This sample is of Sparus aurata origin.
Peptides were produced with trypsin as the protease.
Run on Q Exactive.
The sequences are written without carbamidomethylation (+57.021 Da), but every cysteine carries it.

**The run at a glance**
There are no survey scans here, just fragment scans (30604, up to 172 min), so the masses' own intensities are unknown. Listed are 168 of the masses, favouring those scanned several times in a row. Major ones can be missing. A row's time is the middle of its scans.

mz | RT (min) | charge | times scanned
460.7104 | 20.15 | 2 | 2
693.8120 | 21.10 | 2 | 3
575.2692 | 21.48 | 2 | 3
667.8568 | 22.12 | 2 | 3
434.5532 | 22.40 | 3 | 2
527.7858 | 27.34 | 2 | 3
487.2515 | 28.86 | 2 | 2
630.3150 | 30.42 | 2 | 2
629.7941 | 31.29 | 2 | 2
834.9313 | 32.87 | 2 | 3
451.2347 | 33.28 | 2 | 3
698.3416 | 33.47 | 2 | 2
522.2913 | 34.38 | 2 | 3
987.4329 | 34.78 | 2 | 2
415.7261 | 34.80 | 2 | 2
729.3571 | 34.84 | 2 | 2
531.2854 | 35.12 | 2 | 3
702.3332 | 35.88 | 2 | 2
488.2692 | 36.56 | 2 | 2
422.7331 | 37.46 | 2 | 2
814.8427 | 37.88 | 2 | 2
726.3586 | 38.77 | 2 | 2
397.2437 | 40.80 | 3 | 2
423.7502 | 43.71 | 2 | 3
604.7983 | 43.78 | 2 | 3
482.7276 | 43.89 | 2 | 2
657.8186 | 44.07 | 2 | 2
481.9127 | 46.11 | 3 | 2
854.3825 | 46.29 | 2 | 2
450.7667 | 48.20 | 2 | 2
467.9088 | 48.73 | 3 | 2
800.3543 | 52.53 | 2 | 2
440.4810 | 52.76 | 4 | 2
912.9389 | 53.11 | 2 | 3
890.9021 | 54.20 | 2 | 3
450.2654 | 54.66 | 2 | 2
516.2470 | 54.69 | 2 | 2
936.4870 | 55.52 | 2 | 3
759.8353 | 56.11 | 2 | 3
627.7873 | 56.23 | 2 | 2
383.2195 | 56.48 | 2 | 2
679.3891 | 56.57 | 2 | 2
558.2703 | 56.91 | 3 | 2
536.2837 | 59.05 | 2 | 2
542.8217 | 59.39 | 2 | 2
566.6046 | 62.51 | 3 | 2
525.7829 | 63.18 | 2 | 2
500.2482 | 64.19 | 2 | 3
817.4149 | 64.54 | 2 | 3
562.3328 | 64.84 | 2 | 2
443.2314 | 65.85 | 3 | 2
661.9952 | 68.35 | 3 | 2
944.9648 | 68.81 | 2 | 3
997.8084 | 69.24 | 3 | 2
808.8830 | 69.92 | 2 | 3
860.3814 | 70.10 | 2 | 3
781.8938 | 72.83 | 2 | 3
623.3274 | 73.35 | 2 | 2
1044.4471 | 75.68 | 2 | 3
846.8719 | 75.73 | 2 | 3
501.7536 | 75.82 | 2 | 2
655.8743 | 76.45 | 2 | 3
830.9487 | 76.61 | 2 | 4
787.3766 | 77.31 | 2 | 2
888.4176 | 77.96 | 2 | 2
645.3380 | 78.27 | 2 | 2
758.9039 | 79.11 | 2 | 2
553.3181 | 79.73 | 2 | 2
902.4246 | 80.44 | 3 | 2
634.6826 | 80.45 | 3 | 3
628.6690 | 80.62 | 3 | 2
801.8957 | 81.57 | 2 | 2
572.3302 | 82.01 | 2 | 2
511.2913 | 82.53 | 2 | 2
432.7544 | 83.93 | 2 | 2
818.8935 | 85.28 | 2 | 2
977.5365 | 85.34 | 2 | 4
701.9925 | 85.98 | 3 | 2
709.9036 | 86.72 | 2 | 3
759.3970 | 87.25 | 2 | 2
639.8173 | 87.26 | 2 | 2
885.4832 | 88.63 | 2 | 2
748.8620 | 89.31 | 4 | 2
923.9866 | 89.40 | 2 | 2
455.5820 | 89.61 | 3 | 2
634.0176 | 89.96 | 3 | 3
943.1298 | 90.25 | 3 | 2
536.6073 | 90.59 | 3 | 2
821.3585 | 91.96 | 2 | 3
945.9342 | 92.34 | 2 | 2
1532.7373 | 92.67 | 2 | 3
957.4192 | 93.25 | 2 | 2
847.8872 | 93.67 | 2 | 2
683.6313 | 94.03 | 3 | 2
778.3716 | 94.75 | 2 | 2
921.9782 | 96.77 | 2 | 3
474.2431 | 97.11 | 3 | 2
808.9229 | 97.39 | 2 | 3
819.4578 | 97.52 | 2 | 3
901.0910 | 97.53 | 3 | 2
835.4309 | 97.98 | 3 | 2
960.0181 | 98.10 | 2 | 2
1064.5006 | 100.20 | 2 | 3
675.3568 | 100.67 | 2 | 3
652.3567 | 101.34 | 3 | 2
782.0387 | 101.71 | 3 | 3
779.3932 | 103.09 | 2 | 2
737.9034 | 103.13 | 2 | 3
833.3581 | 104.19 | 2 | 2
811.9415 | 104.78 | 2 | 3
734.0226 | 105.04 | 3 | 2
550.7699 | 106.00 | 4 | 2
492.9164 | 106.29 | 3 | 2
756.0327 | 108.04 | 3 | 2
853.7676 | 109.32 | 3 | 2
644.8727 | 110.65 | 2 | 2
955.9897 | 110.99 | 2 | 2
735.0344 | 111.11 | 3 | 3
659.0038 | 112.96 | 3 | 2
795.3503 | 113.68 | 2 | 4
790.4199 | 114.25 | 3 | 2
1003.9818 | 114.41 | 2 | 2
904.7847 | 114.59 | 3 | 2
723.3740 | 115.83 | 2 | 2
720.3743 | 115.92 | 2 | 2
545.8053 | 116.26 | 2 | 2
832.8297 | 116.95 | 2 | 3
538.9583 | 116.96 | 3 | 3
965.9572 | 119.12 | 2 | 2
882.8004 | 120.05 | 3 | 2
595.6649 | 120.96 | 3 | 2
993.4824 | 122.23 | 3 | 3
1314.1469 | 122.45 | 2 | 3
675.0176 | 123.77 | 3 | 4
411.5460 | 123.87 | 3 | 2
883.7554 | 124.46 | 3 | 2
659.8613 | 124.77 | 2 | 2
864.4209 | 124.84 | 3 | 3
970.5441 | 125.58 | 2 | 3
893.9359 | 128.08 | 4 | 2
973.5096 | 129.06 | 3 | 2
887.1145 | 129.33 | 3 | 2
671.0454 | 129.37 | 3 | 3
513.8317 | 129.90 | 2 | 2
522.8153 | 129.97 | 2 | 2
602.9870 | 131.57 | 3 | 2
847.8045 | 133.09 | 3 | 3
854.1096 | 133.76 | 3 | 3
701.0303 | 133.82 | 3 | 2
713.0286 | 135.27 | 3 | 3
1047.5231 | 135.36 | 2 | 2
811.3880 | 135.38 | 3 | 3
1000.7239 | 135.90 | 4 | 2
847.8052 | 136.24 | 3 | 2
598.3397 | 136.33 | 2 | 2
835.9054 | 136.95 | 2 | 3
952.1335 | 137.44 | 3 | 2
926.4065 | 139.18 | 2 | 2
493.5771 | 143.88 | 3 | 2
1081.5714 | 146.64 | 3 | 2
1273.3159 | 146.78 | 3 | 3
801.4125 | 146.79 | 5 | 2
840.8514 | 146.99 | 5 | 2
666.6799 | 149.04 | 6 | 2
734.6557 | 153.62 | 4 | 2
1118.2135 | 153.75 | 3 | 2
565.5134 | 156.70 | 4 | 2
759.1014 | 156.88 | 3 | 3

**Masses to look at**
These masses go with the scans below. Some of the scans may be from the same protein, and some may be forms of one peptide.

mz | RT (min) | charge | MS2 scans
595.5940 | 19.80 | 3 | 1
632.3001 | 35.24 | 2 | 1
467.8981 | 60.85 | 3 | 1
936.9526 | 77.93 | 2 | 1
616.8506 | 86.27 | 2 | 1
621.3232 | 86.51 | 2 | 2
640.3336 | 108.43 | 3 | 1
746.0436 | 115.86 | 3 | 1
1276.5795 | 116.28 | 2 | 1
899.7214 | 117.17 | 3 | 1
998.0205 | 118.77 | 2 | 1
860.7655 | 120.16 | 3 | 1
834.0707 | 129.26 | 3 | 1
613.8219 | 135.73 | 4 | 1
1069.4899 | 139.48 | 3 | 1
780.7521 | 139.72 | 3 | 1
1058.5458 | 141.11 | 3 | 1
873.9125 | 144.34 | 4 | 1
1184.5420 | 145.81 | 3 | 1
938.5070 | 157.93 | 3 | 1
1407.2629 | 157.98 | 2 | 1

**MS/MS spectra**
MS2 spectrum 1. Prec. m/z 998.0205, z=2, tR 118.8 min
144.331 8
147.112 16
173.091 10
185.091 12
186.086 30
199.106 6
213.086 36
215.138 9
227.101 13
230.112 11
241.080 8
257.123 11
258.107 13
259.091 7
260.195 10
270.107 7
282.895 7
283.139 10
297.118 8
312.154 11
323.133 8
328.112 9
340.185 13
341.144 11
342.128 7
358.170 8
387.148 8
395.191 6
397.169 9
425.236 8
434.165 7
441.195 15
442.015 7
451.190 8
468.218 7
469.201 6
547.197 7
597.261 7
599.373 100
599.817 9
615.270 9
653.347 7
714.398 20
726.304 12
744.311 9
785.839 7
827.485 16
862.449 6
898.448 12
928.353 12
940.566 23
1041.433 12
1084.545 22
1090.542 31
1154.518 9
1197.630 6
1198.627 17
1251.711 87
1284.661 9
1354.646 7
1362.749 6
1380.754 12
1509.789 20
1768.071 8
Best match: GQATQEEPDVIIDPEILK [0.99]
Fragment annotation:
144.331 8 none
147.112 16 y1
173.091 10 internal AT
185.091 12 internal PD-CO
186.086 30 b2
199.106 6 internal EP-CO
213.086 36 internal PD
215.138 9 none
227.101 13 internal EP
230.112 11 internal TQ
241.080 8 internal EE-H2O
257.123 11 b3
258.107 13 internal QE
259.091 7 internal EE
260.195 10 y2
270.107 7 none
282.895 7 none
283.139 10 none
297.118 8 none
312.154 11 internal PDV
323.133 8 none
328.112 9 none
340.185 13 internal PEI
341.144 11 b4-NH3
342.128 7 internal EPD
358.170 8 b4
387.148 8 internal QEE
395.191 6 none
397.169 9 none
425.236 8 internal PDVI
434.165 7 none
441.195 15 internal EPDV
442.015 7 none
451.190 8 none
468.218 7 b5-H2O
469.201 6 b5-NH3
547.197 7 none
597.261 7 b6-H2O
599.373 100 y5
599.817 9 none
615.270 9 b6
653.347 7 internal PDVIID
714.398 20 y6
726.304 12 b7-H2O
744.311 9 b7
785.839 7 none
827.485 16 y7
862.449 6 none
898.448 12 none
928.353 12 none
940.566 23 y8
1041.433 12 none
1084.545 22 none
1090.542 31 none
1154.518 9 none
1197.630 6 none
1198.627 17 none
1251.711 87 y11
1284.661 9 none
1354.646 7 none
1362.749 6 y12-H2O
1380.754 12 y12
1509.789 20 y13
1768.071 8 none

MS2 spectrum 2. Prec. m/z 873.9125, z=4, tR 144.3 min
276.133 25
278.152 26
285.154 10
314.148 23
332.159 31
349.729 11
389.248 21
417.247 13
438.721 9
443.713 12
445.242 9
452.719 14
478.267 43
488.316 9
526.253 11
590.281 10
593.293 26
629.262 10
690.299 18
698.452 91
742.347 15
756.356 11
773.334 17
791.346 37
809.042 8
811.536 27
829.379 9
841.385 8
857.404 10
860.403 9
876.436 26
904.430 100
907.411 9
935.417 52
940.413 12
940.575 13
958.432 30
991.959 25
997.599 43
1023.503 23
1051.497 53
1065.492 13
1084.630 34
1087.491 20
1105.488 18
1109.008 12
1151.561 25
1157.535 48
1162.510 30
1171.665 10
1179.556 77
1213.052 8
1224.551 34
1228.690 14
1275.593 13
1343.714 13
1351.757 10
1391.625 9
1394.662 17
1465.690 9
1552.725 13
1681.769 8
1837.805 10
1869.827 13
Best match: FRCPETLFQPSFIGMESAGIHETTYN[+0.9840]SIMK [0.99]
Fragment annotation:
276.133 25 internal FQ
278.152 26 y2
285.154 10 none
314.148 23 internal PSF-H2O
332.159 31 internal PSF
349.729 11 none
389.248 21 none
417.247 13 none
438.721 9 none
443.713 12 b7-H2O 2+
445.242 9 internal PSFI
452.719 14 b7 2+
478.267 43 y4
488.316 9 none
526.253 11 b8 2+
590.281 10 b9 2+
593.293 26 y5
629.262 10 none
690.299 18 b5
698.452 91 none
742.347 15 none
756.356 11 y6
773.334 17 b6-H2O
791.346 37 b6
809.042 8 none
811.536 27 none
829.379 9 none
841.385 8 y15 2+
857.404 10 y7
860.403 9 none
876.436 26 a7
904.430 100 b7
907.411 9 none
935.417 52 y17 2+
940.413 12 none
940.575 13 none
958.432 30 none
991.959 25 y18 2+
997.599 43 none
1023.503 23 a8
1051.497 53 b8
1065.492 13 y19 2+
1084.630 34 none
1087.491 20 y9
1105.488 18 none
1109.008 12 y20 2+
1151.561 25 a9
1157.535 48 y21 2+
1162.510 30 none
1171.665 10 none
1179.556 77 b9
1213.052 8 y22-NH3 2+
1224.551 34 y10
1228.690 14 none
1275.593 13 none
1343.714 13 none
1351.757 10 none
1391.625 9 none
1394.662 17 y12
1465.690 9 y13
1552.725 13 y14
1681.769 8 y15
1837.805 10 none
1869.827 13 y17

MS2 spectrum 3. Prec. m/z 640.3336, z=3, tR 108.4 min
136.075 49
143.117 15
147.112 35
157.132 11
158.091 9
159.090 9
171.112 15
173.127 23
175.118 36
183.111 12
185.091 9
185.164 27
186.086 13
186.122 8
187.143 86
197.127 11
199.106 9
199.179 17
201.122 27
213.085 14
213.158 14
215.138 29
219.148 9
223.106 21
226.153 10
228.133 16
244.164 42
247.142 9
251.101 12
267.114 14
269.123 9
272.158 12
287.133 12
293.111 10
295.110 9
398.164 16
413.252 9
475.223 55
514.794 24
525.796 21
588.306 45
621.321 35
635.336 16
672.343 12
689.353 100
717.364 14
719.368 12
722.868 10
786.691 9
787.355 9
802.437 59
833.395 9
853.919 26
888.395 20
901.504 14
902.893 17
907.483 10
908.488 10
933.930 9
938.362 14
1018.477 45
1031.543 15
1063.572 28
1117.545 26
Best match: KSYELPDGQVITIGNER [0.99]
Fragment annotation:
136.075 49 Imm-Y
143.117 15 none
147.112 35 none
157.132 11 none
158.091 9 y1-NH3
159.090 9 none
171.112 15 none
173.127 23 none
175.118 36 y1
183.111 12 none
185.091 9 none
185.164 27 none
186.086 13 none
186.122 8 none
187.143 86 none
197.127 11 none
199.106 9 b2-NH3
199.179 17 none
201.122 27 none
213.085 14 none
213.158 14 none
215.138 29 none
219.148 9 none
223.106 21 none
226.153 10 none
228.133 16 none
244.164 42 none
247.142 9 none
251.101 12 none
267.114 14 none
269.123 9 none
272.158 12 internal TIG
287.133 12 y2-NH3
293.111 10 none
295.110 9 none
398.164 16 internal PDGQ
413.252 9 none
475.223 55 y4
514.794 24 none
525.796 21 none
588.306 45 y5
621.321 35 b5
635.336 16 none
672.343 12 none
689.353 100 y6
717.364 14 none
719.368 12 none
722.868 10 none
786.691 9 none
787.355 9 none
802.437 59 y7
833.395 9 b7
853.919 26 none
888.395 20 none
901.504 14 y8
902.893 17 none
907.483 10 none
908.488 10 none
933.930 9 none
938.362 14 none
1018.477 45 b9
1031.543 15 none
1063.572 28 none
1117.545 26 b10

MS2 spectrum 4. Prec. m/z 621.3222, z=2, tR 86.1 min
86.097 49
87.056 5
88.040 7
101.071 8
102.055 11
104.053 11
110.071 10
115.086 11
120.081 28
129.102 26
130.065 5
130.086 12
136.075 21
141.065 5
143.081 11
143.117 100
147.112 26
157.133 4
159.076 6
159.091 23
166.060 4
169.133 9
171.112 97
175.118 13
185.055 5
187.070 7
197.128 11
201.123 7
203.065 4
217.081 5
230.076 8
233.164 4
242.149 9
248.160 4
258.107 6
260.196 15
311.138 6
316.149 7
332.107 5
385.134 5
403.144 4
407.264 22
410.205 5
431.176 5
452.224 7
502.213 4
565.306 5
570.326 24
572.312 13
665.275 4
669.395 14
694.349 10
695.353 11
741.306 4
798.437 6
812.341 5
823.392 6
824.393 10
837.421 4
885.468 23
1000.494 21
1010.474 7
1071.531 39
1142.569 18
Best match: VAADSEVYFLK [0.99]
Fragment annotation:
86.097 49 Imm-L/I
87.056 5 none
88.040 7 Imm-D
101.071 8 none
102.055 11 Imm-E
104.053 11 none
110.071 10 none
115.086 11 internal AA-CO
120.081 28 Imm-F
129.102 26 y1-H2O
130.065 5 none
130.086 12 y1-NH3
136.075 21 Imm-Y
141.065 5 none
143.081 11 internal AA
143.117 100 a2
147.112 26 y1
157.133 4 none
159.076 6 internal AD-CO
159.091 23 none
166.060 4 none
169.133 9 none
171.112 97 b2
175.118 13 none
185.055 5 internal DS-H2O
187.070 7 internal AD
197.128 11 none
201.123 7 none
203.065 4 internal DS
217.081 5 internal SE
230.076 8 none
233.164 4 none
242.149 9 b3
248.160 4 none
258.107 6 internal AAD
260.196 15 y2
311.138 6 internal YF
316.149 7 internal SEV
332.107 5 internal DSE
385.134 5 none
403.144 4 internal ADSE
407.264 22 y3
410.205 5 internal VYF
431.176 5 internal DSEV
452.224 7 none
502.213 4 none
565.306 5 none
570.326 24 y4
572.312 13 none
665.275 4 none
669.395 14 y5
694.349 10 none
695.353 11 none
741.306 4 none
798.437 6 y6
812.341 5 none
823.392 6 none
824.393 10 none
837.421 4 none
885.468 23 y7
1000.494 21 y8
1010.474 7 none
1071.531 39 y9
1142.569 18 y10

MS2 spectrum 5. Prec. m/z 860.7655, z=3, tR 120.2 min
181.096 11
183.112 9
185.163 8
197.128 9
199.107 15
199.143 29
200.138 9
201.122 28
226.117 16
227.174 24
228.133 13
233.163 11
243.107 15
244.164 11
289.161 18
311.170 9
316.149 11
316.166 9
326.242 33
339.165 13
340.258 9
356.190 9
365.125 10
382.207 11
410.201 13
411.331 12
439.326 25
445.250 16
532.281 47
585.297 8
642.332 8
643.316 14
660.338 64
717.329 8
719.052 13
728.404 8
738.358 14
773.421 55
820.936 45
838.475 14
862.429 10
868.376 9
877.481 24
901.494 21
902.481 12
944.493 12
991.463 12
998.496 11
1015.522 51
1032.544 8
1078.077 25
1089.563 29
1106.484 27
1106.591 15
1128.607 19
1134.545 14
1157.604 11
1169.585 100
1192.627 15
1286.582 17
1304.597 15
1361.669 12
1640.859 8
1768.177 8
Best match: none found

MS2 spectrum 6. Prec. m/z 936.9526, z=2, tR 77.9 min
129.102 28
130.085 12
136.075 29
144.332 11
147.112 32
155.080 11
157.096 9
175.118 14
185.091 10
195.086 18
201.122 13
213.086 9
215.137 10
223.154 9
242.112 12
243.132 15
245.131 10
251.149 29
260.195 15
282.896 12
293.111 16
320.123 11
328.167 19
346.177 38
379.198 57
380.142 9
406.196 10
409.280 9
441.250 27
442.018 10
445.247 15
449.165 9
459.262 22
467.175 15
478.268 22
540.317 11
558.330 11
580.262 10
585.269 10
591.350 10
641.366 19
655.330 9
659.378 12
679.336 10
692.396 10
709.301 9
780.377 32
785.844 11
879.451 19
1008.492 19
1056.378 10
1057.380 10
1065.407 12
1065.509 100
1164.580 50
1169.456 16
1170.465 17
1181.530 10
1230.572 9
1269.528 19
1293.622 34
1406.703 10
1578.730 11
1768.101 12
Best match: SSYELEVGEVTSQTSTR [0.90]
Fragment annotation:
129.102 28 none
130.085 12 none
136.075 29 Imm-Y
144.332 11 none
147.112 32 none
155.080 11 none
157.096 9 none
175.118 14 y1
185.091 10 none
195.086 18 none
201.122 13 none
213.086 9 none
215.137 10 none
223.154 9 none
242.112 12 none
243.132 15 none
245.131 10 none
251.149 29 none
260.195 15 none
282.896 12 none
293.111 16 none
320.123 11 b3-H2O
328.167 19 none
346.177 38 none
379.198 57 none
380.142 9 internal SYE
406.196 10 internal YEL
409.280 9 none
441.250 27 none
442.018 10 none
445.247 15 none
449.165 9 b4-H2O
459.262 22 none
467.175 15 b4
478.268 22 none
540.317 11 none
558.330 11 none
580.262 10 b5
585.269 10 none
591.350 10 none
641.366 19 none
655.330 9 none
659.378 12 none
679.336 10 y6
692.396 10 none
709.301 9 b6
780.377 32 y7
785.844 11 none
879.451 19 y8
1008.492 19 y9
1056.378 10 none
1057.380 10 none
1065.407 12 none
1065.509 100 y10
1164.580 50 y11
1169.456 16 none
1170.465 17 none
1181.530 10 none
1230.572 9 none
1269.528 19 none
1293.622 34 y12
1406.703 10 y13
1578.730 11 none
1768.101 12 none

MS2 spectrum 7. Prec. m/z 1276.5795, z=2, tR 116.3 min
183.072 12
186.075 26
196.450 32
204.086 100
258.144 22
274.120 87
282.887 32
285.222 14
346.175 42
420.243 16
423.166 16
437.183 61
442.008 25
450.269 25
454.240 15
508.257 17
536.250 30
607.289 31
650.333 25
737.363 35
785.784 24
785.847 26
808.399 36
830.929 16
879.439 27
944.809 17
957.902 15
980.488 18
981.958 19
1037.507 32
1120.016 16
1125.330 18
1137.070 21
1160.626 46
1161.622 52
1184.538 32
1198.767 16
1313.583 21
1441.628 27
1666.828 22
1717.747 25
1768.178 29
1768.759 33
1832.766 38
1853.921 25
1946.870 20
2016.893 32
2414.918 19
Best match: LCYVALDFEQEM[+15.9949]GTAASSSSLEK [0.99]
Fragment annotation:
183.072 12 none
186.075 26 none
196.450 32 none
204.086 100 none
258.144 22 y2-H2O
274.120 87 b2
282.887 32 none
285.222 14 none
346.175 42 none
420.243 16 none
423.166 16 internal CYV
437.183 61 b3
442.008 25 none
450.269 25 none
454.240 15 none
508.257 17 a4
536.250 30 b4
607.289 31 b5
650.333 25 y6
737.363 35 y7
785.784 24 none
785.847 26 y15 2+
808.399 36 y8
830.929 16 none
879.439 27 y9
944.809 17 none
957.902 15 none
980.488 18 y10
981.958 19 none
1037.507 32 y11
1120.016 16 none
1125.330 18 none
1137.070 21 none
1160.626 46 none
1161.622 52 none
1184.538 32 y12
1198.767 16 none
1313.583 21 y13
1441.628 27 y14
1666.828 22 none
1717.747 25 y16
1768.178 29 none
1768.759 33 none
1832.766 38 y17
1853.921 25 none
1946.870 20 none
2016.893 32 y19
2414.918 19 none

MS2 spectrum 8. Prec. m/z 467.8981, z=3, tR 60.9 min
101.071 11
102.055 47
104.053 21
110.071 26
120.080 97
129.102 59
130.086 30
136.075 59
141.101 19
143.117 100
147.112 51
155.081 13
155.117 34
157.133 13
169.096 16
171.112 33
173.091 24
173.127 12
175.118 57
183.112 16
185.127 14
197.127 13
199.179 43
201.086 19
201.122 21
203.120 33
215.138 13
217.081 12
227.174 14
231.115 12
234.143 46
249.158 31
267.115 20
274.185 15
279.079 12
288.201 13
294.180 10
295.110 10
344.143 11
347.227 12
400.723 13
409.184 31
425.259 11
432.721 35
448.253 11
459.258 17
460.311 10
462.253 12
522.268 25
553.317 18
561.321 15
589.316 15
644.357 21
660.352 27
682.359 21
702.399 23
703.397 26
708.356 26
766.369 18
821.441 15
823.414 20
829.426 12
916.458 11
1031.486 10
Best match: GLAEDSFEQHIR [0.99]
Fragment annotation:
101.071 11 Imm-Q
102.055 47 Imm-E
104.053 21 none
110.071 26 Imm-H
120.080 97 Imm-F
129.102 59 none
130.086 30 none
136.075 59 none
141.101 19 none
143.117 100 a2
147.112 51 none
155.081 13 none
155.117 34 none
157.133 13 none
169.096 16 none
171.112 33 b2
173.091 24 none
173.127 12 none
175.118 57 y1
183.112 16 none
185.127 14 none
197.127 13 none
199.179 43 none
201.086 19 none
201.122 21 none
203.120 33 none
215.138 13 none
217.081 12 none
227.174 14 none
231.115 12 none
234.143 46 none
249.158 31 none
267.115 20 none
274.185 15 none
279.079 12 none
288.201 13 y2
294.180 10 none
295.110 10 none
344.143 11 none
347.227 12 none
400.723 13 none
409.184 31 none
425.259 11 y3
432.721 35 none
448.253 11 none
459.258 17 none
460.311 10 none
462.253 12 none
522.268 25 none
553.317 18 y4
561.321 15 none
589.316 15 none
644.357 21 none
660.352 27 none
682.359 21 y5
702.399 23 none
703.397 26 none
708.356 26 none
766.369 18 none
821.441 15 none
823.414 20 none
829.426 12 y6
916.458 11 y7
1031.486 10 y8
Probable co-eluting peptide: ILM[+15.9949]VLDSK, charge 2, m/z 467.77; its peaks: 147.112 y1, 227.174 b2, 234.143 y2, 462.253 y4, 561.321 y5, 708.356 y6, 821.441 y7

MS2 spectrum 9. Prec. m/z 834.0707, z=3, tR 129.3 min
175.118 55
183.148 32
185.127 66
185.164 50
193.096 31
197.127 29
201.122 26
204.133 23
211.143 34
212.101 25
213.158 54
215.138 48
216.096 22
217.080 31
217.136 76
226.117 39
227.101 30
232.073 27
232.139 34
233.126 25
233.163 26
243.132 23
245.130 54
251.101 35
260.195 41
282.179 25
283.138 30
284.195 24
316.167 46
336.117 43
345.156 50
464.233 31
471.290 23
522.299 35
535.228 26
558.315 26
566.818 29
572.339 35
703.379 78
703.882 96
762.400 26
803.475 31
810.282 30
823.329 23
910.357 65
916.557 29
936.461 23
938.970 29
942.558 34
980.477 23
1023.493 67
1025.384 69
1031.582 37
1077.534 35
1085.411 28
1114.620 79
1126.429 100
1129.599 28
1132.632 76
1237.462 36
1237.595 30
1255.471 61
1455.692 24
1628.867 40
Best match: ALSLHPALLDTLETDSDEDTSEK [0.99]
Fragment annotation:
175.118 55 none
183.148 32 none
185.127 66 b2
185.164 50 none
193.096 31 none
197.127 29 none
201.122 26 none
204.133 23 none
211.143 34 none
212.101 25 none
213.158 54 none
215.138 48 none
216.096 22 none
217.080 31 none
217.136 76 none
226.117 39 none
227.101 30 none
232.073 27 none
232.139 34 none
233.126 25 none
233.163 26 none
243.132 23 none
245.130 54 none
251.101 35 none
260.195 41 none
282.179 25 internal PAL
283.138 30 none
284.195 24 none
316.167 46 none
336.117 43 none
345.156 50 none
464.233 31 y4
471.290 23 none
522.299 35 b5
535.228 26 none
558.315 26 none
566.818 29 b11 2+
572.339 35 none
703.379 78 none
703.882 96 none
762.400 26 none
803.475 31 b8
810.282 30 none
823.329 23 y7
910.357 65 y8
916.557 29 b9
936.461 23 none
938.970 29 none
942.558 34 none
980.477 23 none
1023.493 67 none
1025.384 69 y9
1031.582 37 b10
1077.534 35 none
1085.411 28 none
1114.620 79 b11-H2O
1126.429 100 y10
1129.599 28 none
1132.632 76 b11
1237.462 36 y11-H2O
1237.595 30 none
1255.471 61 y11
1455.692 24 none
1628.867 40 none

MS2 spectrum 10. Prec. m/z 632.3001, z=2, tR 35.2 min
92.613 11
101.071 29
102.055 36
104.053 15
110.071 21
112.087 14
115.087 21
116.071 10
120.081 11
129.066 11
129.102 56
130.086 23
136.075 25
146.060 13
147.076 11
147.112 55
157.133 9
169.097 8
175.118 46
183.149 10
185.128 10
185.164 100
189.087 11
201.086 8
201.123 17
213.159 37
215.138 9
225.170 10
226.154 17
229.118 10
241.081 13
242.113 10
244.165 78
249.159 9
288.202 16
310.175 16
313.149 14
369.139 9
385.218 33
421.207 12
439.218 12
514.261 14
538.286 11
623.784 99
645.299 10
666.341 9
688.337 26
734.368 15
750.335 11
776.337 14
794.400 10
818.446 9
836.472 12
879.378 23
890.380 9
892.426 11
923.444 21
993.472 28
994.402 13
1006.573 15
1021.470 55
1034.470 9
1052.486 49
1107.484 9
Best match: RIDEMMNQAR [0.99]
Fragment annotation:
92.613 11 none
101.071 29 Imm-Q
102.055 36 Imm-E
104.053 15 Imm-M
110.071 21 none
112.087 14 Imm-R-NH3
115.087 21 none
116.071 10 none
120.081 11 none
129.066 11 none
129.102 56 none
130.086 23 none
136.075 25 none
146.060 13 none
147.076 11 none
147.112 55 none
157.133 9 none
169.097 8 none
175.118 46 y1
183.149 10 none
185.128 10 none
185.164 100 none
189.087 11 none
201.086 8 none
201.123 17 none
213.159 37 none
215.138 9 none
225.170 10 none
226.154 17 none
229.118 10 none
241.081 13 none
242.113 10 none
244.165 78 none
249.159 9 none
288.202 16 none
310.175 16 none
313.149 14 none
369.139 9 none
385.218 33 b3
421.207 12 none
439.218 12 none
514.261 14 b4
538.286 11 none
623.784 99 parent-NH3 2+
645.299 10 b5
666.341 9 none
688.337 26 none
734.368 15 none
750.335 11 y6
776.337 14 b6
794.400 10 none
818.446 9 none
836.472 12 none
879.378 23 y7
890.380 9 b7
892.426 11 none
923.444 21 none
993.472 28 none
994.402 13 y8
1006.573 15 none
1021.470 55 none
1034.470 9 none
1052.486 49 none
1107.484 9 y9

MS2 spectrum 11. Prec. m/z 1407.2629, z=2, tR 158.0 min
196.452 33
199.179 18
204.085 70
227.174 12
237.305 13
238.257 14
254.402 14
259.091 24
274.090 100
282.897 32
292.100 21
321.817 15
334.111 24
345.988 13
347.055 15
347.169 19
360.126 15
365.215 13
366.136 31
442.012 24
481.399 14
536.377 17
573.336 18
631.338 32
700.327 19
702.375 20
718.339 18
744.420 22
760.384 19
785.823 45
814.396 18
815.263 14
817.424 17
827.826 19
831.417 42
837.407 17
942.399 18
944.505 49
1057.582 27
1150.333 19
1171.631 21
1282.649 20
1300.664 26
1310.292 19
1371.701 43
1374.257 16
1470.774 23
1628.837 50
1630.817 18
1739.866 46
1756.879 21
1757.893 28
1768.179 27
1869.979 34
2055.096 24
Best match: LLEEQFALLQGTVAEAENIIQDAVAK [0.90]
Fragment annotation:
196.452 33 none
199.179 18 a2
204.085 70 none
227.174 12 b2
237.305 13 none
238.257 14 none
254.402 14 none
259.091 24 none
274.090 100 none
282.897 32 none
292.100 21 none
321.817 15 none
334.111 24 none
345.988 13 none
347.055 15 none
347.169 19 internal QFA
360.126 15 none
365.215 13 none
366.136 31 none
442.012 24 none
481.399 14 none
536.377 17 none
573.336 18 none
631.338 32 y6
700.327 19 none
702.375 20 none
718.339 18 none
744.420 22 y7
760.384 19 b6
785.823 45 none
814.396 18 b7-NH3
815.263 14 none
817.424 17 none
827.826 19 none
831.417 42 b7
837.407 17 none
942.399 18 none
944.505 49 b8
1057.582 27 b9
1150.333 19 none
1171.631 21 y11
1282.649 20 y12-H2O
1300.664 26 y12
1310.292 19 none
1371.701 43 y13
1374.257 16 none
1470.774 23 y14
1628.837 50 y16
1630.817 18 none
1739.866 46 y17-NH3
1756.879 21 y17
1757.893 28 y17 isotope
1768.179 27 none
1869.979 34 y18
2055.096 24 none

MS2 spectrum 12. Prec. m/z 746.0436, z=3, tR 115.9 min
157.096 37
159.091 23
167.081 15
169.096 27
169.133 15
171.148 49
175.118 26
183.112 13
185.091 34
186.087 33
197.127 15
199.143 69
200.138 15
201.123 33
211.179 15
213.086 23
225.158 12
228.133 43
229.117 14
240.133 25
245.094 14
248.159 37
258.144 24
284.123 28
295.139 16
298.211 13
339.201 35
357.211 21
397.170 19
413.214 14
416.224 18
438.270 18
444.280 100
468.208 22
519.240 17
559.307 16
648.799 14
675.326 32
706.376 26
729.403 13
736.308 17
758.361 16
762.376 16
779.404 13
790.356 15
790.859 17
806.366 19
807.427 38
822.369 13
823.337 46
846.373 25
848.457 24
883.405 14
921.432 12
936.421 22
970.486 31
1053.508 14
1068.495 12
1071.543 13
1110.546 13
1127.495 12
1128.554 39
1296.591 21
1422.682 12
Best match: GVLNANLNPSQGTYTFDPVTK [0.90]
Fragment annotation:
157.096 37 b2
159.091 23 none
167.081 15 none
169.096 27 none
169.133 15 none
171.148 49 none
175.118 26 none
183.112 13 none
185.091 34 none
186.087 33 none
197.127 15 none
199.143 69 none
200.138 15 none
201.123 33 none
211.179 15 none
213.086 23 none
225.158 12 none
228.133 43 none
229.117 14 none
240.133 25 none
245.094 14 none
248.159 37 y2
258.144 24 none
284.123 28 none
295.139 16 none
298.211 13 none
339.201 35 none
357.211 21 none
397.170 19 none
413.214 14 internal LNAN
416.224 18 none
438.270 18 none
444.280 100 y4
468.208 22 none
519.240 17 none
559.307 16 y5
648.799 14 none
675.326 32 none
706.376 26 y6
729.403 13 none
736.308 17 none
758.361 16 none
762.376 16 none
779.404 13 b8-NH3
790.356 15 none
790.859 17 none
806.366 19 none
807.427 38 y7
822.369 13 none
823.337 46 none
846.373 25 none
848.457 24 none
883.405 14 none
921.432 12 none
936.421 22 none
970.486 31 y8
1053.508 14 none
1068.495 12 none
1071.543 13 y9
1110.546 13 y10-H2O
1127.495 12 none
1128.554 39 y10
1296.591 21 none
1422.682 12 y13-H2O

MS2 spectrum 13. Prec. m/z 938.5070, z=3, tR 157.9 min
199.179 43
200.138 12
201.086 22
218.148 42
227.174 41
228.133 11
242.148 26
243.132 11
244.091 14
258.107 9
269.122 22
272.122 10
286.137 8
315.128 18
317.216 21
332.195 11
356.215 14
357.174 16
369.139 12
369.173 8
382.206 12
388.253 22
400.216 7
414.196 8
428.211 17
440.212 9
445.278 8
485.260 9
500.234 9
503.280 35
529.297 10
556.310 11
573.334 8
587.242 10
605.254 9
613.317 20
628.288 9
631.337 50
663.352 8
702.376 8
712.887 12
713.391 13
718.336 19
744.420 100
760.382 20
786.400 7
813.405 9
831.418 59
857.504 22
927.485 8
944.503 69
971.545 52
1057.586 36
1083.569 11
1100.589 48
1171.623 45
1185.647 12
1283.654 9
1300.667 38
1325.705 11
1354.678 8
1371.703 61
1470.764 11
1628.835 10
The same neutral mass as scan 11, at another charge and at about the same time. Shared peaks include scan 11's b9, y6, y7, y11, y12, y13, y14 and y16.
Best match: LLEEQFALLQGTVAEAENIIQDAVAK [0.99]
Fragment annotation:
199.179 43 a2
200.138 12 y2-H2O
201.086 22 internal AE
218.148 42 y2
227.174 41 b2
228.133 11 internal NI
242.148 26 internal LQ
243.132 11 internal LE
244.091 14 internal EN
258.107 9 internal EQ
269.122 22 none
272.122 10 internal AEA
286.137 8 internal DAV
315.128 18 internal AEN
317.216 21 y3
332.195 11 internal FAL
356.215 14 b3
357.174 16 internal ENI
369.139 12 none
369.173 8 none
382.206 12 none
388.253 22 y4
400.216 7 internal LQGT
414.196 8 internal QDAV
428.211 17 internal AENI
440.212 9 none
445.278 8 internal FALL
485.260 9 b4
500.234 9 internal LEEQ
503.280 35 y5
529.297 10 none
556.310 11 none
573.334 8 none
587.242 10 none
605.254 9 none
613.317 20 b5
628.288 9 none
631.337 50 y6
663.352 8 none
702.376 8 none
712.887 12 none
713.391 13 none
718.336 19 none
744.420 100 y7
760.382 20 b6
786.400 7 none
813.405 9 b7-H2O
831.418 59 b7
857.504 22 y8
927.485 8 none
944.503 69 b8
971.545 52 y9
1057.586 36 b9
1083.569 11 y10-NH3
1100.589 48 y10
1171.623 45 y11
1185.647 12 b10
1283.654 9 none
1300.667 38 y12
1325.705 11 b12-H2O
1354.678 8 y13-NH3
1371.703 61 y13
1470.764 11 y14
1628.835 10 y16

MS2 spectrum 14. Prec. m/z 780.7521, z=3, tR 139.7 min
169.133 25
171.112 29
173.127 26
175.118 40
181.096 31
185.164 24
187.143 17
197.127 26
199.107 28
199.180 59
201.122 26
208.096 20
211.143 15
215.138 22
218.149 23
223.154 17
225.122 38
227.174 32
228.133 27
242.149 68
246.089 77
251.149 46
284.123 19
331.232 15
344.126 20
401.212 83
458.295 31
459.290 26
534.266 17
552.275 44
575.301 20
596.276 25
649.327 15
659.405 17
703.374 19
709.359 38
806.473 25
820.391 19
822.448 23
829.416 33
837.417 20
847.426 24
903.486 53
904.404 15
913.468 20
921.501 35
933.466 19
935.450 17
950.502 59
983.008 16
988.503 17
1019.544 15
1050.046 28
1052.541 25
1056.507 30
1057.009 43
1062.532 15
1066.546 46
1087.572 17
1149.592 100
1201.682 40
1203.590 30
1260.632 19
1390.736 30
Best match: LQGSSVQHILQPMDFTVQLAK [0.99]
Fragment annotation:
169.133 25 none
171.112 29 none
173.127 26 none
175.118 40 none
181.096 31 none
185.164 24 none
187.143 17 none
197.127 26 none
199.107 28 none
199.180 59 none
201.122 26 y2-NH3
208.096 20 none
211.143 15 none
215.138 22 none
218.149 23 y2
223.154 17 none
225.122 38 b2-NH3
227.174 32 none
228.133 27 none
242.149 68 b2
246.089 77 none
251.149 46 none
284.123 19 none
331.232 15 y3
344.126 20 internal PMD
401.212 83 none
458.295 31 none
459.290 26 y4
534.266 17 none
552.275 44 none
575.301 20 y10 2+
596.276 25 none
649.327 15 none
659.405 17 y6
703.374 19 none
709.359 38 none
806.473 25 y7
820.391 19 b8-NH3
822.448 23 none
829.416 33 none
837.417 20 b8
847.426 24 none
903.486 53 y8-H2O
904.404 15 none
913.468 20 none
921.501 35 y8
933.466 19 b9-NH3
935.450 17 none
950.502 59 b9
983.008 16 none
988.503 17 none
1019.544 15 none
1050.046 28 y19 2+
1052.541 25 y9
1056.507 30 none
1057.009 43 none
1062.532 15 none
1066.546 46 none
1087.572 17 none
1149.592 100 y10
1201.682 40 none
1203.590 30 none
1260.632 19 y11-NH3
1390.736 30 y12

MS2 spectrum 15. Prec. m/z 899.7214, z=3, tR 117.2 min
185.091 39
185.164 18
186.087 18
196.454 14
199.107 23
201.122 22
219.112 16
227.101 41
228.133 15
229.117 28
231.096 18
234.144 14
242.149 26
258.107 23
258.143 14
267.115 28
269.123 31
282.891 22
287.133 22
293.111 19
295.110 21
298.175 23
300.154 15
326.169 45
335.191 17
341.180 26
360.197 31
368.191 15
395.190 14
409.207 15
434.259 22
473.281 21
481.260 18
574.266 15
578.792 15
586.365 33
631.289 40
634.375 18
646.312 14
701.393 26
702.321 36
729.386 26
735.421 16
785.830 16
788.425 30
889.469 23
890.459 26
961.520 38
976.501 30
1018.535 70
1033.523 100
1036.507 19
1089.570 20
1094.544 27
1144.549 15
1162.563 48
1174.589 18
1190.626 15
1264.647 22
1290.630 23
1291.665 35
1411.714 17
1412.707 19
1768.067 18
Best match: YMMESSADSYELQEGSTSDLLNAR [0.90]
Fragment annotation:
185.091 39 none
185.164 18 none
186.087 18 none
196.454 14 none
199.107 23 none
201.122 22 none
219.112 16 none
227.101 41 none
228.133 15 none
229.117 28 none
231.096 18 none
234.144 14 none
242.149 26 none
258.107 23 none
258.143 14 none
267.115 28 a2
269.123 31 none
282.891 22 none
287.133 22 none
293.111 19 none
295.110 21 b2
298.175 23 none
300.154 15 none
326.169 45 none
335.191 17 none
341.180 26 none
360.197 31 y3
368.191 15 none
395.190 14 none
409.207 15 none
434.259 22 none
473.281 21 y4
481.260 18 none
574.266 15 none
578.792 15 none
586.365 33 y5
631.289 40 none
634.375 18 none
646.312 14 none
701.393 26 y6
702.321 36 none
729.386 26 none
735.421 16 none
785.830 16 none
788.425 30 y7
889.469 23 y8
890.459 26 none
961.520 38 none
976.501 30 y9
1018.535 70 none
1033.523 100 y10
1036.507 19 none
1089.570 20 none
1094.544 27 none
1144.549 15 y11-H2O
1162.563 48 y11
1174.589 18 none
1190.626 15 none
1264.647 22 none
1290.630 23 y12
1291.665 35 none
1411.714 17 none
1412.707 19 none
1768.067 18 none

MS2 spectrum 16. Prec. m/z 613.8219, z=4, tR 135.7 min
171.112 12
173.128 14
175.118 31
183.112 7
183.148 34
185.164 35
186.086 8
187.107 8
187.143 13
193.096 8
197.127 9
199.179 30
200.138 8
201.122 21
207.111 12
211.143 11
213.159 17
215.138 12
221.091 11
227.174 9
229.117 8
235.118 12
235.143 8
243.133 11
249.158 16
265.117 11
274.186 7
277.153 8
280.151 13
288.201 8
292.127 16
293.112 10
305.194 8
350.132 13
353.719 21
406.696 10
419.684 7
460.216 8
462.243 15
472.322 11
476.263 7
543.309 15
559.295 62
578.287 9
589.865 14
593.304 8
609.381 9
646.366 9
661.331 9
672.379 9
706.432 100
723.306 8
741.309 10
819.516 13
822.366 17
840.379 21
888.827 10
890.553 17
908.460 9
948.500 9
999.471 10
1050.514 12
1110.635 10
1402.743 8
Best match: SGDGVSHTVPIYEGYALPHAILR [0.99]
Fragment annotation:
171.112 12 none
173.128 14 none
175.118 31 y1
183.112 7 none
183.148 34 none
185.164 35 none
186.086 8 none
187.107 8 none
187.143 13 none
193.096 8 none
197.127 9 none
199.179 30 none
200.138 8 none
201.122 21 none
207.111 12 none
211.143 11 none
213.159 17 none
215.138 12 none
221.091 11 none
227.174 9 none
229.117 8 none
235.118 12 none
235.143 8 none
243.133 11 none
249.158 16 none
265.117 11 none
274.186 7 none
277.153 8 none
280.151 13 none
288.201 8 y2
292.127 16 internal GYA
293.112 10 none
305.194 8 y5 2+
350.132 13 internal YEG
353.719 21 y6 2+
406.696 10 none
419.684 7 none
460.216 8 b10-H2O 2+
462.243 15 none
472.322 11 y4
476.263 7 none
543.309 15 none
559.295 62 none
578.287 9 none
589.865 14 none
593.304 8 none
609.381 9 y5
646.366 9 none
661.331 9 none
672.379 9 none
706.432 100 y6
723.306 8 b8-H2O
741.309 10 b8
819.516 13 y7
822.366 17 b9-H2O
840.379 21 b9
888.827 10 none
890.553 17 y8
908.460 9 none
948.500 9 none
999.471 10 none
1050.514 12 b11
1110.635 10 y10
1402.743 8 y12

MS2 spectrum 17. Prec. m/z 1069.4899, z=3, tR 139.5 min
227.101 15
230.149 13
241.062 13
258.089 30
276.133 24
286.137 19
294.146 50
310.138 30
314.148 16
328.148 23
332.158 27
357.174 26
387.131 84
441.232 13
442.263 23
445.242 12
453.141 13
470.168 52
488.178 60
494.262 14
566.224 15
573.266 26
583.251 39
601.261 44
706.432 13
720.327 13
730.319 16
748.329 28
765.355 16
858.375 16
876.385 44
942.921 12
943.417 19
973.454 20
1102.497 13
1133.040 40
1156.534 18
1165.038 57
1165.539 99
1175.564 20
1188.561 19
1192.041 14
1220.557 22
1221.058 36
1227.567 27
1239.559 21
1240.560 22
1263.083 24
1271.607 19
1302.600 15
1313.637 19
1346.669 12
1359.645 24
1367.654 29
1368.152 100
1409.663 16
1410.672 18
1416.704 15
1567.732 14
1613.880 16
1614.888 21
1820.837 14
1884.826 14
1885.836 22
Best match: CPETVFQPSFIGM[+15.9949]ESAGIHETTYNSIM[+15.9949]K [0.75]; or CPETVFQP[+15.9949]SFIGMESAGIHETTYNSIM[+15.9949]K [0.10]
The doubt is over which residue is modified.
Fragment annotation (top candidate):
227.101 15 none
230.149 13 y2-CH4SO
241.062 13 none
258.089 30 b2
276.133 24 y2-H2O
286.137 19 none
294.146 50 y2
310.138 30 internal PET-H2O
314.148 16 internal PSF-H2O
328.148 23 internal PET
332.158 27 internal PSF
357.174 26 none
387.131 84 b3
441.232 13 none
442.263 23 none
445.242 12 internal PSFI
453.141 13 none
470.168 52 b4-H2O
488.178 60 b4
494.262 14 y4
566.224 15 none
573.266 26 none
583.251 39 none
601.261 44 none
706.432 13 none
720.327 13 none
730.319 16 none
748.329 28 none
765.355 16 none
858.375 16 none
876.385 44 none
942.921 12 none
943.417 19 none
973.454 20 y8
1102.497 13 y9
1133.040 40 none
1156.534 18 none
1165.038 57 none
1165.539 99 none
1175.564 20 y10-CH4SO
1188.561 19 none
1192.041 14 none
1220.557 22 none
1221.058 36 none
1227.567 27 none
1239.559 21 y10
1240.560 22 y10 isotope
1263.083 24 none
1271.607 19 none
1302.600 15 none
1313.637 19 none
1346.669 12 none
1359.645 24 none
1367.654 29 none
1368.152 100 none
1409.663 16 y12
1410.672 18 y12 isotope
1416.704 15 y13-CH4SO
1567.732 14 y14
1613.880 16 none
1614.888 21 none
1820.837 14 none
1884.826 14 none
1885.836 22 none

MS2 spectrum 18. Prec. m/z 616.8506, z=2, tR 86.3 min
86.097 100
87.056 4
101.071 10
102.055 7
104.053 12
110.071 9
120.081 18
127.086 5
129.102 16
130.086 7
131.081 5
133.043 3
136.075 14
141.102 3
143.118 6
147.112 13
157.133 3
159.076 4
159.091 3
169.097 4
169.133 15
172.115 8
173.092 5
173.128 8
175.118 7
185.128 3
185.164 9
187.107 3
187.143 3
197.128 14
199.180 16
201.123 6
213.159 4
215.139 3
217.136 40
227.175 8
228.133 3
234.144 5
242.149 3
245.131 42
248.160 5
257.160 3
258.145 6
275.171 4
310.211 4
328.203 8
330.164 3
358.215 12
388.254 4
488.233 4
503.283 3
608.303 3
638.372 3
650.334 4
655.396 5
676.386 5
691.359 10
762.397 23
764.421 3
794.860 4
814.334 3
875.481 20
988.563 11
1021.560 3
Best match: MLIIASTDLQK [0.99]
Fragment annotation:
86.097 100 Imm-L/I
87.056 4 none
101.071 10 Imm-Q
102.055 7 none
104.053 12 Imm-M
110.071 9 none
120.081 18 none
127.086 5 none
129.102 16 y1-H2O
130.086 7 y1-NH3
131.081 5 internal AS-CO
133.043 3 none
136.075 14 none
141.102 3 none
143.118 6 none
147.112 13 y1
157.133 3 internal IA-CO
159.076 4 internal AS
159.091 3 none
169.097 4 none
169.133 15 none
172.115 8 none
173.092 5 none
173.128 8 none
175.118 7 none
185.128 3 internal IA
185.164 9 none
187.107 3 none
187.143 3 none
197.128 14 none
199.180 16 internal LI-CO
201.123 6 none
213.159 4 none
215.139 3 none
217.136 40 a2
227.175 8 internal LI
228.133 3 none
234.144 5 none
242.149 3 internal LQ
245.131 42 b2
248.160 5 none
257.160 3 y2-H2O
258.145 6 y2-NH3
275.171 4 y2
310.211 4 none
328.203 8 none
330.164 3 internal TDL
358.215 12 b3
388.254 4 y3
488.233 4 none
503.283 3 y4
608.303 3 none
638.372 3 none
650.334 4 none
655.396 5 none
676.386 5 none
691.359 10 y6
762.397 23 y7
764.421 3 none
794.860 4 none
814.334 3 none
875.481 20 y8
988.563 11 y9
1021.560 3 none

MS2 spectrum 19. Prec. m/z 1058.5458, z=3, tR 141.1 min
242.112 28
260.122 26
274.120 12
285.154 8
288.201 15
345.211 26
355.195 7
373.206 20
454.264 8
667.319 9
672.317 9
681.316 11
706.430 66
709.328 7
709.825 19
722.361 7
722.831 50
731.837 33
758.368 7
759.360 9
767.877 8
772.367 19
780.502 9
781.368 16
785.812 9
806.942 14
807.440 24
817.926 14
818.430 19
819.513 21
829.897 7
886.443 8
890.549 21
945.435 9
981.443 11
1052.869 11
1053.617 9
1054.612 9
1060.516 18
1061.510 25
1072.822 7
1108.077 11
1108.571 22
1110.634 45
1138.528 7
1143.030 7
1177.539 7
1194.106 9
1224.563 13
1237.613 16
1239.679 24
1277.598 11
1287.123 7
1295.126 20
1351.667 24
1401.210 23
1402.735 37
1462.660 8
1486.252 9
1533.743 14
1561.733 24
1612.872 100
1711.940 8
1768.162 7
Compared with scan 16, this peptide measures about 721.36 Da heavier. Shared peaks include that scan's y2, y6, y7, y8, y10 and y12. Moved by the same mass: scan 16's b8 to 1462.660 (b15 here), b9 to 1561.733 (b16 here).
Best match: TTGIVLDSGDGVSHTVPIYEGYALPHAILR with a sodium ion in place of a proton (+21.982 Da); the site is not settled [0.90]
Fragment annotation:
242.112 28 b3-H2O
260.122 26 b3
274.120 12 none
285.154 8 none
288.201 15 y2
345.211 26 y6-NH3 2+
355.195 7 b4-H2O
373.206 20 b4
454.264 8 b5-H2O
667.319 9 none
672.317 9 b14-H2O 2+
681.316 11 b14 2+
706.430 66 y6
709.328 7 none
709.825 19 none
722.361 7 none
722.831 50 b15-H2O 2+
731.837 33 b15 2+
758.368 7 none
759.360 9 none
767.877 8 none
772.367 19 b16-H2O 2+
780.502 9 none
781.368 16 b16 2+
785.812 9 none
806.942 14 y14 2+
807.440 24 y14 2+ isotope
817.926 14 none
818.430 19 none
819.513 21 y7
829.897 7 b17 2+
886.443 8 b18 2+
890.549 21 y8
945.435 9 none
981.443 11 b10
1052.869 11 parent-NH3 3+
1053.617 9 y9
1054.612 9 y9 isotope
1060.516 18 none
1061.510 25 none
1072.822 7 none
1108.077 11 none
1108.571 22 none
1110.634 45 y10
1138.528 7 none
1143.030 7 none
1177.539 7 none
1194.106 9 y22 2+
1224.563 13 b13
1237.613 16 y23 2+
1239.679 24 y11
1277.598 11 none
1287.123 7 none
1295.126 20 y24 2+
1351.667 24 none
1401.210 23 y26 2+
1402.735 37 y12
1462.660 8 b15
1486.252 9 y28 2+
1533.743 14 a16
1561.733 24 b16
1612.872 100 y14
1711.940 8 y15
1768.162 7 none

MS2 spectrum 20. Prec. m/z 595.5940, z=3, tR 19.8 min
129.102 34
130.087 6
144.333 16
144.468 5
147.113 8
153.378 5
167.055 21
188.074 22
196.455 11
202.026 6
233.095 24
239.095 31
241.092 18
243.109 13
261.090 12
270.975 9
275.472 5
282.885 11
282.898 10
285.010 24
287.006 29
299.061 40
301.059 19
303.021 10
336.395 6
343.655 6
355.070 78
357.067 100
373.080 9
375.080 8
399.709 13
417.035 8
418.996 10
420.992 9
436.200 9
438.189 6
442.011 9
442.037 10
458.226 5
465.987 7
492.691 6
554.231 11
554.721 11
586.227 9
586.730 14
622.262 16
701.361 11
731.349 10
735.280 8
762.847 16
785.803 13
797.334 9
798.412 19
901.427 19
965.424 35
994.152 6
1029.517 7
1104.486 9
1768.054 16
Best match: no peptide assigned

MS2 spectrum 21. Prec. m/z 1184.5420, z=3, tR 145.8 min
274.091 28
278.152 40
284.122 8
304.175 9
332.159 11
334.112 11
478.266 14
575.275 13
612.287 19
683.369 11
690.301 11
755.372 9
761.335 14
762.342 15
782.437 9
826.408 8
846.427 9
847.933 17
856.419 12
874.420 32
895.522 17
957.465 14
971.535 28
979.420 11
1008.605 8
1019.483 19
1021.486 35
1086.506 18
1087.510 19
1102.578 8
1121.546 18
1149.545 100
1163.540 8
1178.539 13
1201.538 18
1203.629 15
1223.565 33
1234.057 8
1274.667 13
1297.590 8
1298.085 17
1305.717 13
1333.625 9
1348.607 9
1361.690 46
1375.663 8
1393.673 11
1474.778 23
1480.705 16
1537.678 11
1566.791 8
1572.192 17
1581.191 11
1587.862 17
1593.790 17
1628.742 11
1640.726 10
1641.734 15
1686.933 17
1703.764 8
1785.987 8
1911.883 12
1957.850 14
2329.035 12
Best match: FRCPEALFQPSFLGMESCGIHETTYNSIMK with an M+1 precursor [0.85]
Fragment annotation:
274.091 28 none
278.152 40 y2
284.122 8 none
304.175 9 b2
332.159 11 internal PSF
334.112 11 none
478.266 14 y4
575.275 13 b9 2+
612.287 19 y10 2+
683.369 11 none
690.301 11 b5
755.372 9 y6
761.335 14 b6
762.342 15 b6 isotope
782.437 9 none
826.408 8 none
846.427 9 a7
847.933 17 none
856.419 12 y7
874.420 32 b7
895.522 17 none
957.465 14 y8
971.535 28 none
979.420 11 y17 2+
1008.605 8 none
1019.483 19 none
1021.486 35 b8
1086.506 18 y9
1087.510 19 y9 isotope
1102.578 8 none
1121.546 18 a9
1149.545 100 b9
1163.540 8 none
1178.539 13 parent-NH3 3+
1201.538 18 y21 2+
1203.629 15 none
1223.565 33 y10
1234.057 8 none
1274.667 13 none
1297.590 8 none
1298.085 17 none
1305.717 13 none
1333.625 9 b11
1348.607 9 none
1361.690 46 none
1375.663 8 y12-H2O
1393.673 11 y12
1474.778 23 none
1480.705 16 b12
1537.678 11 none
1566.791 8 none
1572.192 17 b27-NH3 2+
1581.191 11 none
1587.862 17 none
1593.790 17 b13
1628.742 11 none
1640.726 10 y14
1641.734 15 y14 isotope
1686.933 17 none
1703.764 8 none
1785.987 8 none
1911.883 12 none
1957.850 14 y17
2329.035 12 none

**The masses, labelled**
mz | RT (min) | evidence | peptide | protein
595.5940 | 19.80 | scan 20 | not assigned | -
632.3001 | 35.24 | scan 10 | RIDEMMNQAR | HIP1R
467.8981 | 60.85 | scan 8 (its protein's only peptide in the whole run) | GLAEDSFEQHIR | NUP88 (rests on one peptide)
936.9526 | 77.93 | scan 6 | SSYELEVGEVTSQTSTR | VPS13C
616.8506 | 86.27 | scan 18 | MLIIASTDLQK | HIP1R
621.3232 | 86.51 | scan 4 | VAADSEVYFLK | UCHL1
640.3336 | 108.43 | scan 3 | KSYELPDGQVITIGNER | Actin, non-muscle 6.2 (A0A671UDE5)
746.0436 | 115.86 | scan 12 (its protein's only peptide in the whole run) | GVLNANLNPSQGTYTFDPVTK | AP3M2 (rests on one peptide)
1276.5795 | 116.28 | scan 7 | LCYVALDFEQEM[+15.9949]GTAASSSSLEK | a variant or close relative of Actin, non-muscle 6.2 (A0A671UDE5)
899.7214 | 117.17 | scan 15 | YMMESSADSYELQEGSTSDLLNAR | VPS13C
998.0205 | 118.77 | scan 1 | GQATQEEPDVIIDPEILK | DGKA
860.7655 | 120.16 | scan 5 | not assigned | -
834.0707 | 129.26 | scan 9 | ALSLHPALLDTLETDSDEDTSEK | VPS13C
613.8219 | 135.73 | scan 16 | SGDGVSHTVPIYEGYALPHAILR | Actin, non-muscle 6.2 (A0A671UDE5)
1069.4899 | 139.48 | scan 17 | CPETVFQPSFIGM[+15.9949]ESAGIHETTYNSIM[+15.9949]K (site uncertain) | a variant or close relative of Actin, non-muscle 6.2 (A0A671UDE5)
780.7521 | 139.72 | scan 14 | LQGSSVQHILQPMDFTVQLAK | VPS13C
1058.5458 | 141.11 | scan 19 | TTGIVLDSGDGVSHTVPIYEGYALPHAILR with a sodium ion in place of a proton (+21.982 Da) (unlocalised) | Actin, non-muscle 6.2 (A0A671UDE5)
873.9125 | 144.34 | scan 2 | FRCPETLFQPSFIGMESAGIHETTYN[+0.9840]SIMK | Actin, non-muscle 6.2 (A0A671UDE5)
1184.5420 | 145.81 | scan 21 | FRCPEALFQPSFLGMESCGIHETTYNSIMK with an M+1 precursor | a variant or close relative of Actin, non-muscle 6.2 (A0A671UDE5)
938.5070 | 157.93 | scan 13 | LLEEQFALLQGTVAEAENIIQDAVAK | HIP1R
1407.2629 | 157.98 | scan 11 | LLEEQFALLQGTVAEAENIIQDAVAK | HIP1R

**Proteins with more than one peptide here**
- Scans 2, 3, 7, 16, 17, 19 and 21: 7 peptides of Actin, non-muscle 6.2 (LOC115581364, A0A671UDE5) or of its close relatives.
- Scans 6, 9, 14 and 15: 4 peptides of Vacuolar protein sorting 13 homolog C (VPS13C, A0A671VVB0). These scans cover residues 726-746, 812-834, 2418-2441 and 2614-2630 of its 3432 residues.
- Scans 10, 11, 13 and 18: 3 peptides of Huntingtin-interacting protein 1-related protein (HIP1R, A0A671UVC0). These scans cover residues 627-652, 811-820 and 838-848 of its 1069 residues.